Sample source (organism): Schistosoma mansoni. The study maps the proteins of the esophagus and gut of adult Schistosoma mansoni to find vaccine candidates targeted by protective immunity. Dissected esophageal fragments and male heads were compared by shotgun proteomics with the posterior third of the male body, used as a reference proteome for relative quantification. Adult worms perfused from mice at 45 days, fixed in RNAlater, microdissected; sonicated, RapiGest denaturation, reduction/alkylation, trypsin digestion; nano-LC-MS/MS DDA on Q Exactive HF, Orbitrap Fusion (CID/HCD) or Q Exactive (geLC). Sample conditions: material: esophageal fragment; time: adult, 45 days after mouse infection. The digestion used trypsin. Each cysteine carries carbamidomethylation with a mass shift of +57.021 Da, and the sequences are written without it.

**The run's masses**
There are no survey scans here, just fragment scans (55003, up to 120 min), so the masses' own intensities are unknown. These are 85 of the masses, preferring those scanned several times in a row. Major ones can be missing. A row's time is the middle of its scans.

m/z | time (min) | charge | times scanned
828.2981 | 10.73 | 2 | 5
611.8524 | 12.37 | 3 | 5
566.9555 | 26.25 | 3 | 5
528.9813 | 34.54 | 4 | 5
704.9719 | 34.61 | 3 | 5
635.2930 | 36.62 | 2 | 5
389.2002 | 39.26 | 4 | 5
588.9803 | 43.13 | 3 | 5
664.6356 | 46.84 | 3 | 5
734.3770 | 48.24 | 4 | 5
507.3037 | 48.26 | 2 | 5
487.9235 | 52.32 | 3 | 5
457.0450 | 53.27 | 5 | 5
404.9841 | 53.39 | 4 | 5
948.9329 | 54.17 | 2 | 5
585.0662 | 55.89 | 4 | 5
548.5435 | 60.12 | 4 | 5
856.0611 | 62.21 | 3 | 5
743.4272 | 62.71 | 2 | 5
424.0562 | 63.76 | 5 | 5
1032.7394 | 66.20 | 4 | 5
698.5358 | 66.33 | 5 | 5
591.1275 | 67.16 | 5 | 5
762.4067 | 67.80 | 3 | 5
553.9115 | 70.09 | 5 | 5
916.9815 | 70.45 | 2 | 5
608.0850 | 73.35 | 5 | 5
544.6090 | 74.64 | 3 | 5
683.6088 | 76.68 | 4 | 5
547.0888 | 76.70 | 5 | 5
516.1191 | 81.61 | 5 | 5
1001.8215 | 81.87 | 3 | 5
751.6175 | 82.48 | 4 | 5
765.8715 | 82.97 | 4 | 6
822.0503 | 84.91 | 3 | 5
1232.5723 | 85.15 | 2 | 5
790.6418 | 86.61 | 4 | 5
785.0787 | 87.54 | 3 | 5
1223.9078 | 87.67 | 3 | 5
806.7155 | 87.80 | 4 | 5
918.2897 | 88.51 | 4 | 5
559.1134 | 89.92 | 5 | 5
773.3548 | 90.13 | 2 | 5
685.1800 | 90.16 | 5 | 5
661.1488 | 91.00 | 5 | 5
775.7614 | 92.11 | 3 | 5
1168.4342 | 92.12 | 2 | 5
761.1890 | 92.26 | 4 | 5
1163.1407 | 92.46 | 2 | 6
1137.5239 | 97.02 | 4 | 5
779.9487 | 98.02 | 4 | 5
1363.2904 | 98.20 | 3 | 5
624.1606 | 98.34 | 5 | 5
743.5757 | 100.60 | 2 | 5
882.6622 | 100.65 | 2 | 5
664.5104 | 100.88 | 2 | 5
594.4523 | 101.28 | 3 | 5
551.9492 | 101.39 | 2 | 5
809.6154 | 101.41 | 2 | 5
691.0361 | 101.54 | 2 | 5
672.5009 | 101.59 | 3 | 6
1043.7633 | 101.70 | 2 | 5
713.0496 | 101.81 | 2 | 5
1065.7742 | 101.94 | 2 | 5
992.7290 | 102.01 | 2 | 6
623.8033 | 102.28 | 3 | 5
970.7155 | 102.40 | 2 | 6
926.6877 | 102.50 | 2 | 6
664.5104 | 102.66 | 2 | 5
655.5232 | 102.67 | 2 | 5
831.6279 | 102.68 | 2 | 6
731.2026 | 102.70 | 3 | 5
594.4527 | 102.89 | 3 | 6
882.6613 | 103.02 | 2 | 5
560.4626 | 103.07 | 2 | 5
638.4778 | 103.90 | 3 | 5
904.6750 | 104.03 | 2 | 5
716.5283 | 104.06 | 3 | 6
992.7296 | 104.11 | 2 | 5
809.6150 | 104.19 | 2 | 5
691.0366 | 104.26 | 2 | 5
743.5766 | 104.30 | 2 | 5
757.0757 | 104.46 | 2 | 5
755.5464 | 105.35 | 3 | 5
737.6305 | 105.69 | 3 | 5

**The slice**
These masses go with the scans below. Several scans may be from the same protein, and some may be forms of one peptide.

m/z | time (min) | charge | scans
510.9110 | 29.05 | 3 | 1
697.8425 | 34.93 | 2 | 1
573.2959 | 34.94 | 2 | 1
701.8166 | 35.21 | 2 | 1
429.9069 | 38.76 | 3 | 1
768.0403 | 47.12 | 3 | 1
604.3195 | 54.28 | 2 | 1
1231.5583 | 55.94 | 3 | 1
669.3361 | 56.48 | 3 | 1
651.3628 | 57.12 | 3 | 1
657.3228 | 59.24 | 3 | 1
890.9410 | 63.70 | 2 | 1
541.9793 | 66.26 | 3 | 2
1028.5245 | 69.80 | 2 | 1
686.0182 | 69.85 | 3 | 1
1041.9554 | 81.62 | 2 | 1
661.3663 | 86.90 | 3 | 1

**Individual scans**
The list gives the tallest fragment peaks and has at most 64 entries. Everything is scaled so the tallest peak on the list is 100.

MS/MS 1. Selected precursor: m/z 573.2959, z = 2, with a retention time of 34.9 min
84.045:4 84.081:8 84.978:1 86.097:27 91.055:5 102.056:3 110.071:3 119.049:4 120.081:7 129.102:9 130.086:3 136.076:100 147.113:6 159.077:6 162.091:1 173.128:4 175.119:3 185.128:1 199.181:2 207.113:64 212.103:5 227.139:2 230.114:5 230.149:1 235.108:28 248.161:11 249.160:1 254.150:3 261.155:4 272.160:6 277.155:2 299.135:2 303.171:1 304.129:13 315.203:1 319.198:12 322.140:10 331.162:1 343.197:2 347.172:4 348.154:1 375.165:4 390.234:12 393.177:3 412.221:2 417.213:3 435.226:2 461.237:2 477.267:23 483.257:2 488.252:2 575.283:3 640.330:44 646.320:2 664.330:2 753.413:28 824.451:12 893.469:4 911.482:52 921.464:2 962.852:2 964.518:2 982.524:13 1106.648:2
Best hit: YASALYSAATK [0.99]
Identified fragments:
- immonium Y, 136.076
- a(2), 207.113
- y(9), 911.482
- y(6), 640.330
- b(2), 235.108
- y(7), 753.413
- immonium L/I, 86.097
- y(5), 477.267
- b(3)-H2O, 304.129
- y(10), 982.524
- y(8), 824.451
- y(3), 319.198
- y(4), 390.234
- y(2), 248.161
- b(3), 322.140
- y(1)-H2O, 129.102
- immonium K-NH3, 84.081
- internal AS, 159.077
- y(1), 147.113
- internal SAL, 272.160
- internal ASA-H2O, 212.103
- internal ASA, 230.114
- b(4)-H2O, 375.165
- y(9)-H2O, 893.469
- internal SAL-H2O, 254.150
- b(4), 393.177
- y(1)-NH3, 130.086
- y(10)-H2O, 964.518
- b(5)-H2O, 488.252
- internal ASAL, 343.197
- internal SALY, 435.226
- internal LY, 277.155
- internal LY-CO, 249.160
- y(2)-H2O, 230.149
- internal SAAT, 331.162
- internal AL, 185.128

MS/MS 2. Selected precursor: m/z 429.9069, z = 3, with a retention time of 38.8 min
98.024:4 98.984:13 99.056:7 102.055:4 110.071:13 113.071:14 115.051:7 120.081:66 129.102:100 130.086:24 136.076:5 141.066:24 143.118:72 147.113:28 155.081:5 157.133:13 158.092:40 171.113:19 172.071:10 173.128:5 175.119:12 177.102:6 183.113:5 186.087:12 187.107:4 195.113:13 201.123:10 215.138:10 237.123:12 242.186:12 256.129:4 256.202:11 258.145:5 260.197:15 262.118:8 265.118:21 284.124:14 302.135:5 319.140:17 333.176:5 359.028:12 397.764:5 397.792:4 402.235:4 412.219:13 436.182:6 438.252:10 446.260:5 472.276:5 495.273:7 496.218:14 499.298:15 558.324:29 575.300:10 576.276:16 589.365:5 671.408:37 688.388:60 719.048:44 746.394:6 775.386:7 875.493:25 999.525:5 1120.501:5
Best hit: NALNGFLKPGEK [0.99]
Identified fragments:
- y(1)-H2O, 129.102
- immonium F, 120.081
- a(2), 158.092
- y(6), 671.408
- y(5), 558.324
- y(1), 147.113
- y(8), 875.493
- y(1)-NH3, 130.086
- internal NGF, 319.140
- internal PGE, 284.124
- y(4)-H2O, 412.219
- b(2), 186.087
- y(8)++, 438.252
- y(9)++, 495.273
- y(2)-H2O, 258.145
- y(3), 333.176
- immonium E, 102.055

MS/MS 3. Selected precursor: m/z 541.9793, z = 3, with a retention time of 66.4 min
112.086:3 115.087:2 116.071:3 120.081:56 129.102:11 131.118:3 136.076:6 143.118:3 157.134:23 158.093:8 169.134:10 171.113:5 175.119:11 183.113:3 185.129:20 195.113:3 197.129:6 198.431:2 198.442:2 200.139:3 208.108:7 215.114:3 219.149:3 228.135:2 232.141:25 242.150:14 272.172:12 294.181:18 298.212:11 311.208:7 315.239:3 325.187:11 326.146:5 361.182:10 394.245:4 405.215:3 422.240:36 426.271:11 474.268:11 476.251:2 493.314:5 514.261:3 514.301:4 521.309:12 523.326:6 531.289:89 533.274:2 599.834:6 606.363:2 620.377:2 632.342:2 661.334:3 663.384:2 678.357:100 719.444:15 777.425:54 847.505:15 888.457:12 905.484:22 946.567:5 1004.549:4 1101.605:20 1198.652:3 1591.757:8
Best hit: ALIQPPVQVFGLEGR [0.99]
Identified fragments:
- y(6), 678.357
- y(5), 531.289
- immonium F, 120.081
- y(7), 777.425
- internal QPPV, 422.240
- y(2), 232.141
- a(2), 157.134
- y(8), 905.484
- y(10), 1101.605
- b(2), 185.129
- internal PPV, 294.181
- b(7), 719.444
- b(8), 847.505
- internal IQ, 242.150
- y(8)-NH3, 888.457
- internal PPVQV, 521.309
- b(4), 426.271
- internal PVQ, 325.187
- b(3), 298.212
- y(4), 474.268
- y(1), 175.119
- y(3), 361.182
- internal PV-CO, 169.134
- y(1)-NH3, 158.093
- y(11)++, 599.834
- b(5), 523.326
- internal PV, 197.129
- b(9), 946.567
- internal GL, 171.113
- y(9), 1004.549
- immonium R-NH3, 112.086
- internal GL-CO, 143.118
- y(6)-NH3, 661.334
- internal PP, 195.113
- y(5)-NH3, 514.261
- internal VQ-CO, 200.139
- y(11), 1198.652
- y(2)-NH3, 215.114
- b(6), 620.377
- internal VQ, 228.135

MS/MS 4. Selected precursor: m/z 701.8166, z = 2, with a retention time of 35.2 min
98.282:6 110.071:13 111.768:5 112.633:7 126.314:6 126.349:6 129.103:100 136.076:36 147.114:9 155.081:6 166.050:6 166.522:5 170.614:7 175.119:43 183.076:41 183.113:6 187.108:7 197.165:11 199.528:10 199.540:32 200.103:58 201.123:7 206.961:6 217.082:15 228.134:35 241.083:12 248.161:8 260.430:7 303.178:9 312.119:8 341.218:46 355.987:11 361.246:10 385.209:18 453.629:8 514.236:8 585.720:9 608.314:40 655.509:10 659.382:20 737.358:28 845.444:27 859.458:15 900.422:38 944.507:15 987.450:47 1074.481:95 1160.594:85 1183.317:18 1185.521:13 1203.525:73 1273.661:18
Best hit: AQESSYESAFQR [0.99]
Identified fragments:
- y(9), 1074.481
- y(10), 1203.525
- b(2), 200.103
- y(8), 987.450
- y(1), 175.119
- b(2)-NH3, 183.076
- y(5), 608.314
- y(7), 900.422
- immonium Y, 136.076
- y(6), 737.358
- internal ES, 217.082
- y(10)-H2O, 1185.521
- y(2), 303.178
- b(3)-NH3, 312.119

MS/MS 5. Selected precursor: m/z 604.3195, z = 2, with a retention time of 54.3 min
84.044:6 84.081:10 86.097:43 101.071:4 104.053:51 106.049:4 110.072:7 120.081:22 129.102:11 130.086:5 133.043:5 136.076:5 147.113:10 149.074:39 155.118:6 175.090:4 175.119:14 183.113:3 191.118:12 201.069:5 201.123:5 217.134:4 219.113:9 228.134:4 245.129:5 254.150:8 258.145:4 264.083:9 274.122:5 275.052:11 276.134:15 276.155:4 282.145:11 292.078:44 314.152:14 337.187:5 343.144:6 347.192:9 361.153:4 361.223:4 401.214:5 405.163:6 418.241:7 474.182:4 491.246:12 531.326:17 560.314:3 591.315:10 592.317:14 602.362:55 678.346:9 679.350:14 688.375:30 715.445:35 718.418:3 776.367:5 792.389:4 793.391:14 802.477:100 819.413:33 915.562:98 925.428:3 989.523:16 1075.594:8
Best hit: MCLSIALTAAR via the M+1 peak [0.90]
Identified fragments:
- y(8), 802.477
- y(9), 915.562
- y(6), 602.362
- immonium M, 104.053
- b(2), 292.078
- immonium L/I, 86.097
- y(7), 715.445
- y(5), 531.326
- y(1), 175.119
- a(2), 264.083
- y(10), 1075.594
- y(4), 418.241
- b(3), 405.163
- internal CLS-H2O, 343.144
- internal CL, 274.122
- y(4)-NH3, 401.214
- internal LS, 201.123
- immonium C(cam), 133.043
- internal CLS, 361.153
- b(4)-H2O, 474.182
- internal LS-H2O, 183.113
Probable second peptide in the scan: AFGLMGATLNGR [z=2] - b(2) 219.113, b(3) 276.134, y(5) 560.314, y(7) 688.375, y(8) 819.413, y(10) 989.523

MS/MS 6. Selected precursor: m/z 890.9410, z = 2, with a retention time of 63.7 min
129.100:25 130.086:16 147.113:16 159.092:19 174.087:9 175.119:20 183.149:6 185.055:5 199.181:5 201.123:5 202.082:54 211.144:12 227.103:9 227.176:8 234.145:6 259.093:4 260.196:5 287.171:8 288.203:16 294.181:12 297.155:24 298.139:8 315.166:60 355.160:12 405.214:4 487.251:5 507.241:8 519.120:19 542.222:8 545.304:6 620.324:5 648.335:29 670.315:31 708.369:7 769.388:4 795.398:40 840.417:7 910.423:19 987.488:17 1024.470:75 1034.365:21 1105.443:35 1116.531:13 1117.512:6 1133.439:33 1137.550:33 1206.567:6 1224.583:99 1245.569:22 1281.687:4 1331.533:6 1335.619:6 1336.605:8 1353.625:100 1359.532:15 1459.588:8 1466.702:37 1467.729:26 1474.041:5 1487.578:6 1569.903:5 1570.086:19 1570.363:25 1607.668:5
Best hit: NSLLESLNDSYQEIR [0.99]
Identified fragments:
- y(11), 1353.625
- y(10), 1224.583
- y(8), 1024.470
- b(3), 315.166
- b(2), 202.082
- y(6), 795.398
- y(12), 1466.702
- y(9), 1137.550
- b(3)-H2O, 297.155
- y(1), 175.119
- y(7), 910.423
- y(2), 288.203
- a(2), 174.087
- internal LL, 227.176
- y(11)-NH3, 1336.605
- b(3)-NH3, 298.139
- a(3), 287.171
- y(5), 708.369
- y(10)-H2O, 1206.567
- y(4), 545.304
- y(11)-H2O, 1335.619
- internal LL-CO, 199.181
- internal SL, 201.123
- b(2)-NH3, 185.055

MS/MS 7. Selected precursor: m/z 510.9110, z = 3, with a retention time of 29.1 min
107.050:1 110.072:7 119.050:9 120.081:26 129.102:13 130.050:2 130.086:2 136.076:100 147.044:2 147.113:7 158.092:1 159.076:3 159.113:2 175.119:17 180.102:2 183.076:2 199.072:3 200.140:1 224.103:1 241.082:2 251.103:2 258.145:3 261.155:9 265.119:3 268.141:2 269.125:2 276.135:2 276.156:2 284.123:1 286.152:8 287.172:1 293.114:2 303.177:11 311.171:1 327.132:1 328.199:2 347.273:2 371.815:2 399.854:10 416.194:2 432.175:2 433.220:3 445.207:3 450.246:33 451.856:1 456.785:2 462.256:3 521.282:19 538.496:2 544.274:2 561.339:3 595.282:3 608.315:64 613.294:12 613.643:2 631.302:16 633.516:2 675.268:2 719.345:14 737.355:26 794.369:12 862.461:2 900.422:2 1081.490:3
Against scan 4, this peptide measures about 128.09 Da heavier. The peaks in common include that scan's y(1), y(2), y(5), y(6) and y(7). Moved by the same mass: scan 4's b(2) to 328.199 (b(3) here).
Best hit: KAQESSYESAFQR [0.99]
Identified fragments:
- immonium Y, 136.076
- y(5), 608.315
- y(3), 450.246
- y(6), 737.355
- immonium F, 120.081
- y(4), 521.282
- y(1), 175.119
- b(6), 631.302
- y(6)-H2O, 719.345
- b(6)-H2O, 613.294
- b(7), 794.369
- y(2), 303.177
- y(2)-NH3, 286.152
- b(10), 1081.490
- internal SA, 159.076
- y(3)-NH3, 433.220
- internal YE-CO, 265.119
- y(7), 900.422
- internal FQ, 276.135
- b(5), 544.274
- internal QESS, 432.175
- internal YE, 293.114
- b(3), 328.199
- internal SY, 251.103
- y(1)-NH3, 158.092
- b(3)-NH3, 311.171
- b(2), 200.140

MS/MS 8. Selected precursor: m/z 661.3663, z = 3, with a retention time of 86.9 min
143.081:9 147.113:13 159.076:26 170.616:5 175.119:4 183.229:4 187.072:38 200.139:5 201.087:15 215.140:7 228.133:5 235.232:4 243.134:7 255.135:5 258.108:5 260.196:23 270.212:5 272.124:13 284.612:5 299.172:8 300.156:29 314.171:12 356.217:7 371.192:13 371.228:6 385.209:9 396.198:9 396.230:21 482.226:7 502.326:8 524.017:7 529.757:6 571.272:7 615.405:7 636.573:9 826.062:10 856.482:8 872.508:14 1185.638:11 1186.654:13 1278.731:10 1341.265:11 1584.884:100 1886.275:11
Best hit: DALAAELLNAQQELLELK [0.99]
Identified fragments:
- b(2), 187.072
- b(3), 300.156
- a(2), 159.076
- y(2), 260.196
- y(7), 872.508
- y(1), 147.113
- b(4), 371.192
- internal AAE, 272.124
- internal AEL, 314.171
- y(10), 1185.638
- internal LAAE, 385.209
- internal LNA, 299.172
- y(4), 502.326
- y(5), 615.405
- internal ELL, 356.217
- b(6), 571.272
- y(3)-H2O, 371.228

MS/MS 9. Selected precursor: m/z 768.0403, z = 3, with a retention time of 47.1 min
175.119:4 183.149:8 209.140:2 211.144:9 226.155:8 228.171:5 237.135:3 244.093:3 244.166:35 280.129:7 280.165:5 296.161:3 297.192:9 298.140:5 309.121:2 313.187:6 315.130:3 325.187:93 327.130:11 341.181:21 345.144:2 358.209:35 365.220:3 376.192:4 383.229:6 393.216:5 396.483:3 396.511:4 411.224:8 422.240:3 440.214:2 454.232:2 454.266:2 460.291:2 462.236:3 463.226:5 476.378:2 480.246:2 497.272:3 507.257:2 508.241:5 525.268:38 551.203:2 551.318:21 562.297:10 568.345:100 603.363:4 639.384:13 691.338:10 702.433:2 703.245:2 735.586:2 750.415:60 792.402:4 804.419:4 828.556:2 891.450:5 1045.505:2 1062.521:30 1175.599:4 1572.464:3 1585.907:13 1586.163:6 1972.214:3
Best hit: ENTLGPDNSAQIGNSLEVSGGSR [0.90]
Identified fragments:
- y(11), 1062.521
- b(3)-H2O, 327.130
- y(6), 562.297
- y(7), 691.338
- y(5), 463.226
- y(9), 891.450
- y(12), 1175.599
- y(4), 376.192
- y(8), 804.419
- y(1), 175.119
- b(2), 244.093
- b(4)-H2O, 440.214
- b(3), 345.144

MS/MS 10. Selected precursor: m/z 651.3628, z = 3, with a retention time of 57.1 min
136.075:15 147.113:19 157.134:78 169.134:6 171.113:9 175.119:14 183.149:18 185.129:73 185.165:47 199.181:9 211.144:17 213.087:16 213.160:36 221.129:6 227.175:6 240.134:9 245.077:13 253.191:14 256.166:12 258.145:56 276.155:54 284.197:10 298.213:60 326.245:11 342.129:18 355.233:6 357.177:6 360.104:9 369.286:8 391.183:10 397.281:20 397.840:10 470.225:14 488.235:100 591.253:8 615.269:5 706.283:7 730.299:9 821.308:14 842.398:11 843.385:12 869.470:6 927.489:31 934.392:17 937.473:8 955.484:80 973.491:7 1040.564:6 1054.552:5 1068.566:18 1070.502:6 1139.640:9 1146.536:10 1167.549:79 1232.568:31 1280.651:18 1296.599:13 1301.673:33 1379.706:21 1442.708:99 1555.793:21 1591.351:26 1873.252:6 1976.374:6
Best hit: ALIVLPLSGDRDTIPDEK [0.99]
Identified fragments:
- y(4), 488.235
- y(13), 1442.708
- y(8)-H2O, 955.484
- a(2), 157.134
- b(2), 185.129
- b(3), 298.213
- y(2)-H2O, 258.145
- y(2), 276.155
- internal IV-CO, 185.165
- internal IV, 213.160
- y(11), 1232.568
- y(14), 1555.793
- b(4), 397.281
- y(1), 147.113
- internal LP-CO, 183.149
- internal PDE, 342.129
- internal LP, 211.144
- internal PD, 213.087
- y(4)-H2O, 470.225
- internal DE, 245.077
- internal LIV, 326.245
- y(3), 391.183
- internal LI-CO, 199.181
- a(4), 369.286
- y(8), 973.491
- internal LI, 227.175
- y(9)-H2O, 1070.502

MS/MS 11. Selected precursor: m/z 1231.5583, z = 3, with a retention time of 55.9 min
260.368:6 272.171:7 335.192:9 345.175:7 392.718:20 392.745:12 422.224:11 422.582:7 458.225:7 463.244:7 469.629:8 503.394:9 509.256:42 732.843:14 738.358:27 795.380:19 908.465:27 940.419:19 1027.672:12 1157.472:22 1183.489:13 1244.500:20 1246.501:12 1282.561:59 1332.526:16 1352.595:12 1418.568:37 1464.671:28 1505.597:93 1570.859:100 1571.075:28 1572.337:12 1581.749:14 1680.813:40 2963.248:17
Best hit: LVVCGHELSGDDLSVVYSTGVSSSSGCSDTQSSTSK [0.90]
Identified fragments:
- y(15), 1505.597
- b(12), 1282.561
- y(5), 509.256
- b(16), 1680.813
- y(14), 1418.568
- b(14)-H2O, 1464.671
- b(8), 908.465
- y(7), 738.358
- y(11), 1157.472
- y(12), 1244.500
- b(7), 795.380
- y(9), 940.419
- b(15), 1581.749
- b(14)-H2O++, 732.843
- y(4), 422.224
- y(3), 335.192
- internal STGV, 345.175

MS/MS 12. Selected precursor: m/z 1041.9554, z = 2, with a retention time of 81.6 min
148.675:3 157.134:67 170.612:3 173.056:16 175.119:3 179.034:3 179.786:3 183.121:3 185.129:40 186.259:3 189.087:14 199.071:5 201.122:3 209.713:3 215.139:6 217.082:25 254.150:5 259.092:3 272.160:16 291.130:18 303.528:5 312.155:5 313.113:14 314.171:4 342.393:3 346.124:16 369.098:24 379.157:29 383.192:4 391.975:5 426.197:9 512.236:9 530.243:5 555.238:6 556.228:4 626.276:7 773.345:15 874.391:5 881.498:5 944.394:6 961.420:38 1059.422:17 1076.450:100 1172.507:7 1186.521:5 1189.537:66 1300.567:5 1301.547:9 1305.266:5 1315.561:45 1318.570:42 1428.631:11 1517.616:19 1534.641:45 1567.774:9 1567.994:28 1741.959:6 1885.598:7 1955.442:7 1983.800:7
Best hit: unknown

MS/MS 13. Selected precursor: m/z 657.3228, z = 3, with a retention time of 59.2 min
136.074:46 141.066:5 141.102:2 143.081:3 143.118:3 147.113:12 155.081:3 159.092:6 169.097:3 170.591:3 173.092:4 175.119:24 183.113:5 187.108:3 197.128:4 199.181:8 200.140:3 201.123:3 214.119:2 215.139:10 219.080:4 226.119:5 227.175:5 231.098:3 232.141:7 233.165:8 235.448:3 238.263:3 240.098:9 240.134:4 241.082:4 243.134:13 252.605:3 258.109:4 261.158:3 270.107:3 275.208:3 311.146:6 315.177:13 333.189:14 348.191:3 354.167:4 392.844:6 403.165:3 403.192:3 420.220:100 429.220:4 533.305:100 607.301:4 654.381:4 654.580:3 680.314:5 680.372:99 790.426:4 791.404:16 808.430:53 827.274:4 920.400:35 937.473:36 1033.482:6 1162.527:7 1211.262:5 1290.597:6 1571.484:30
Best hit: VKDMSTEELEQFISTGR [0.99]
Identified fragments:
- y(4), 420.220
- y(5), 533.305
- y(6), 680.372
- y(7), 808.430
- y(8), 937.473
- b(8), 920.400
- y(1), 175.119
- y(7)-NH3, 791.404
- y(3), 333.189
- y(3)-H2O, 315.177
- internal EL, 243.134
- internal EL-CO, 215.139
- internal EQ-H2O, 240.098
- internal FI-CO, 233.165
- b(10), 1162.527
- y(2), 232.141
- b(9), 1033.482
- b(11), 1290.597
- internal IS-H2O, 183.113
- internal MS, 219.080
- internal EQ, 258.109
- y(7)-H2O, 790.426
- y(4)-NH3, 403.192
- internal IS, 201.123
- internal FI, 261.158
- internal FIS, 348.191
- internal TE, 231.098

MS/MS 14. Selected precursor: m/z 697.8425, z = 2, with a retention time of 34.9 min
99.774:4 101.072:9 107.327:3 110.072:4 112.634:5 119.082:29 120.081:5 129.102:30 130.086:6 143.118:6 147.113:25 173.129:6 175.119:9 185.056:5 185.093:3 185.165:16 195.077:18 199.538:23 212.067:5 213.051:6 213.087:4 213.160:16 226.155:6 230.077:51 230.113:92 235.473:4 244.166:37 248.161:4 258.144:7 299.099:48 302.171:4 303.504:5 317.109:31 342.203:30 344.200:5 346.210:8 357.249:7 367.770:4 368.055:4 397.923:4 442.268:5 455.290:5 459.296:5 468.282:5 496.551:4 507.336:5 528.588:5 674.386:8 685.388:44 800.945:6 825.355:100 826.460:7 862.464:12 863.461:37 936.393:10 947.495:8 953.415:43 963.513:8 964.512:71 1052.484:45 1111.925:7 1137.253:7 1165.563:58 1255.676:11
Best hit: TQLVQPCETYR [0.99]
Identified fragments:
- y(6), 825.355
- b(2), 230.113
- y(9), 1165.563
- y(8), 1052.484
- y(7), 953.415
- y(7)-NH3, 936.393
- y(1), 175.119
- immonium Q, 101.072
- b(4), 442.268
- b(2)-NH3, 213.087
Probable second peptide in the scan: DNSLTSTTNLAQK [z=2] - y(1) 147.113, b(2) 230.077, b(3) 317.109, y(3) 346.210, y(4) 459.296, y(6) 674.386, y(8) 862.464, y(9) 963.513

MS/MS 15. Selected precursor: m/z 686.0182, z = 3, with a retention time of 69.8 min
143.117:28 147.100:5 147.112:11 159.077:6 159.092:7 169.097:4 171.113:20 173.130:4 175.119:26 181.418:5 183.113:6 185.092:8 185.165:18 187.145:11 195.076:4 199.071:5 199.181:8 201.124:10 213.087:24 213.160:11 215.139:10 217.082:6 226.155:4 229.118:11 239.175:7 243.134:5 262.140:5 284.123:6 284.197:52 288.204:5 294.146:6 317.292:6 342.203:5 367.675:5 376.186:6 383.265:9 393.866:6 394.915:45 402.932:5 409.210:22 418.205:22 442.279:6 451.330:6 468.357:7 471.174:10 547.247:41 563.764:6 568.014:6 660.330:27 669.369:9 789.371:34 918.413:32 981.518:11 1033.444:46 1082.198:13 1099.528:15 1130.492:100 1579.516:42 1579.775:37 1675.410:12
Best hit: GLLVILDTTPDEELENER [0.99]
Identified fragments:
- y(9), 1130.492
- b(3), 284.197
- y(8), 1033.444
- y(4), 547.247
- y(6), 789.371
- y(7), 918.413
- a(2), 143.117
- y(5), 660.330
- y(1), 175.119
- internal PD, 213.087
- y(3), 418.205
- b(2), 171.113
- internal LV-CO, 185.165
- internal LD, 229.118
- internal LV, 213.160
- internal PDEE, 471.174
- internal EL-CO, 215.139
- internal LD-CO, 201.124
- b(4), 383.265
- internal PD-CO, 185.092
- internal DT, 217.082
- internal EL, 243.134
- internal ILD, 342.203
- internal DT-H2O, 199.071

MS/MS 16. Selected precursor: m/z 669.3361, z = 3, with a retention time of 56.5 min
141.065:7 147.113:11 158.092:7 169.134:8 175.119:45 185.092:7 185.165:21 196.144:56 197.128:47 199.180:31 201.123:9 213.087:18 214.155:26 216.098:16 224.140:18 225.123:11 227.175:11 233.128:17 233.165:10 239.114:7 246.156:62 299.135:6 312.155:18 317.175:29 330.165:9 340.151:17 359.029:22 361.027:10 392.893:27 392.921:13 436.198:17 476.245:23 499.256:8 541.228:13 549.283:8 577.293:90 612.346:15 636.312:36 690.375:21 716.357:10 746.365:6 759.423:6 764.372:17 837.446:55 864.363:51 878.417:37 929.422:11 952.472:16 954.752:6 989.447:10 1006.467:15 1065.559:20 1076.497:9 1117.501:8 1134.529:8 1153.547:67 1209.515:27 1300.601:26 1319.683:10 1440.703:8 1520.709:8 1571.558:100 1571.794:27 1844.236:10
Best hit: NTTISELIQQNQSLTCR [0.99]
Identified fragments:
- y(1), 175.119
- y(7), 878.417
- y(5), 636.312
- y(6), 764.372
- y(3), 436.198
- b(2), 216.098
- y(8), 1006.467
- y(8)-NH3, 989.447
- y(9)-NH3, 1117.501
- y(9), 1134.529
- b(5)-H2O, 499.256
- b(13)-NH3, 1440.703
- y(4), 549.283
- y(1)-NH3, 158.092
- b(3)-H2O, 299.135
- y(6)-H2O, 746.365

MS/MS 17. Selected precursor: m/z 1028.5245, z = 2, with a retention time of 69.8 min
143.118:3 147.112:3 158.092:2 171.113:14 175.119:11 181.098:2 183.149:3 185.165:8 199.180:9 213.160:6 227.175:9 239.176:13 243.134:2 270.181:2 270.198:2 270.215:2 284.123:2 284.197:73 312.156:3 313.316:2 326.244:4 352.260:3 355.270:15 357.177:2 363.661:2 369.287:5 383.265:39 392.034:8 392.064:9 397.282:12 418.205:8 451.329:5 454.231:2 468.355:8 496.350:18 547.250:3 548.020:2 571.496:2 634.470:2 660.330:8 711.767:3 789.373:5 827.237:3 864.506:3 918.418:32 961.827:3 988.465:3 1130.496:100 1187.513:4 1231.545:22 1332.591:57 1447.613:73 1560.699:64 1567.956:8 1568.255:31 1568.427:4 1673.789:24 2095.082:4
Same neutral mass as scan 15, in a different charge state and at about the same time. The peaks in common include that scan's b(4), y(1), y(3), y(4), y(5), y(6), y(7) and y(9).
Best hit: GLLVILDTTPDEELENER [0.99]
Identified fragments:
- y(9), 1130.496
- b(3), 284.197
- y(12), 1447.613
- y(13), 1560.699
- y(11), 1332.591
- b(4), 383.265
- y(7), 918.418
- y(14), 1673.789
- y(10), 1231.545
- b(5), 496.350
- a(4), 355.270
- b(2), 171.113
- y(1), 175.119
- internal LL-CO, 199.180
- internal LL, 227.175
- internal LV-CO, 185.165
- a(5), 468.355
- y(5), 660.330
- y(3), 418.205
- internal LV, 213.160
- y(6), 789.373
- internal LLV, 326.244
- a(2), 143.118
- y(4), 547.250
- internal EL, 243.134
- internal LEN, 357.177
- y(1)-NH3, 158.092

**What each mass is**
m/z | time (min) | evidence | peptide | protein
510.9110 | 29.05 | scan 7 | KAQESSYESAFQR | Putative junctophilin (G4VRF7)
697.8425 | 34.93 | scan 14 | TQLVQPCETYR | Putative junctophilin (G4VRF7)
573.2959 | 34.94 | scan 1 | YASALYSAATK | Oligomycin sensitivity conferral protein (G4LWT1)
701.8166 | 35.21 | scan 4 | AQESSYESAFQR | Putative junctophilin (G4VRF7)
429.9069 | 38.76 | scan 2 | NALNGFLKPGEK | Oligomycin sensitivity conferral protein (G4LWT1)
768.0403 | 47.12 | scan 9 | ENTLGPDNSAQIGNSLEVSGGSR | Putative junctophilin (G4VRF7)
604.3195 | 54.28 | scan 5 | MCLSIALTAAR via the M+1 peak | -
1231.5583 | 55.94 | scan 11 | LVVCGHELSGDDLSVVYSTGVSSSSGCSDTQSSTSK | Isoleucine--tRNA ligase, cytoplasmic (A0A3Q0KEX5)
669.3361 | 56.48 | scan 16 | NTTISELIQQNQSLTCR | Putative rab6-interacting protein 2 (ERC protein 1) (A0A3Q0KGI4)
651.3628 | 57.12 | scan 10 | ALIVLPLSGDRDTIPDEK | Putative sfrs11 protein (G4V7Z2)
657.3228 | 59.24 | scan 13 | VKDMSTEELEQFISTGR | Isoleucine--tRNA ligase, cytoplasmic (A0A3Q0KEX5)
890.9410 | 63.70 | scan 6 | NSLLESLNDSYQEIR | Putative rab6-interacting protein 2 (ERC protein 1) (A0A3Q0KGI4)
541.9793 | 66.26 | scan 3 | ALIQPPVQVFGLEGR | Oligomycin sensitivity conferral protein (G4LWT1)
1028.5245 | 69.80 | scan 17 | GLLVILDTTPDEELENER | Isoleucine--tRNA ligase, cytoplasmic (A0A3Q0KEX5)
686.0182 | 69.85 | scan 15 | GLLVILDTTPDEELENER | Isoleucine--tRNA ligase, cytoplasmic (A0A3Q0KEX5)
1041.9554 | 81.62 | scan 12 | unknown | -
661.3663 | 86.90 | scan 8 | DALAAELLNAQQELLELK | Putative rab6-interacting protein 2 (ERC protein 1) (A0A3Q0KGI4)

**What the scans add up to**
- Scans 1, 2 and 3: 3 peptides of Oligomycin sensitivity conferral protein (G4LWT1). These scans cover residues 17-42 and 151-162 of its 205 residues.
- Scans 4, 7, 9 and 14: 4 peptides of Putative junctophilin (G4VRF7). These scans cover residues 435-447, 532-554 and 741-751 of its 1136 residues.
- Scans 6, 8 and 16: 3 peptides of Putative rab6-interacting protein 2 (ERC protein 1) (A0A3Q0KGI4). These scans cover residues 95-111, 176-190 and 458-475 of its 517 residues.
- Scans 11, 13, 15 and 17: 3 peptides of Isoleucine--tRNA ligase, cytoplasmic (A0A3Q0KEX5). These scans cover residues 944-996 and 1030-1047 of its 1267 residues.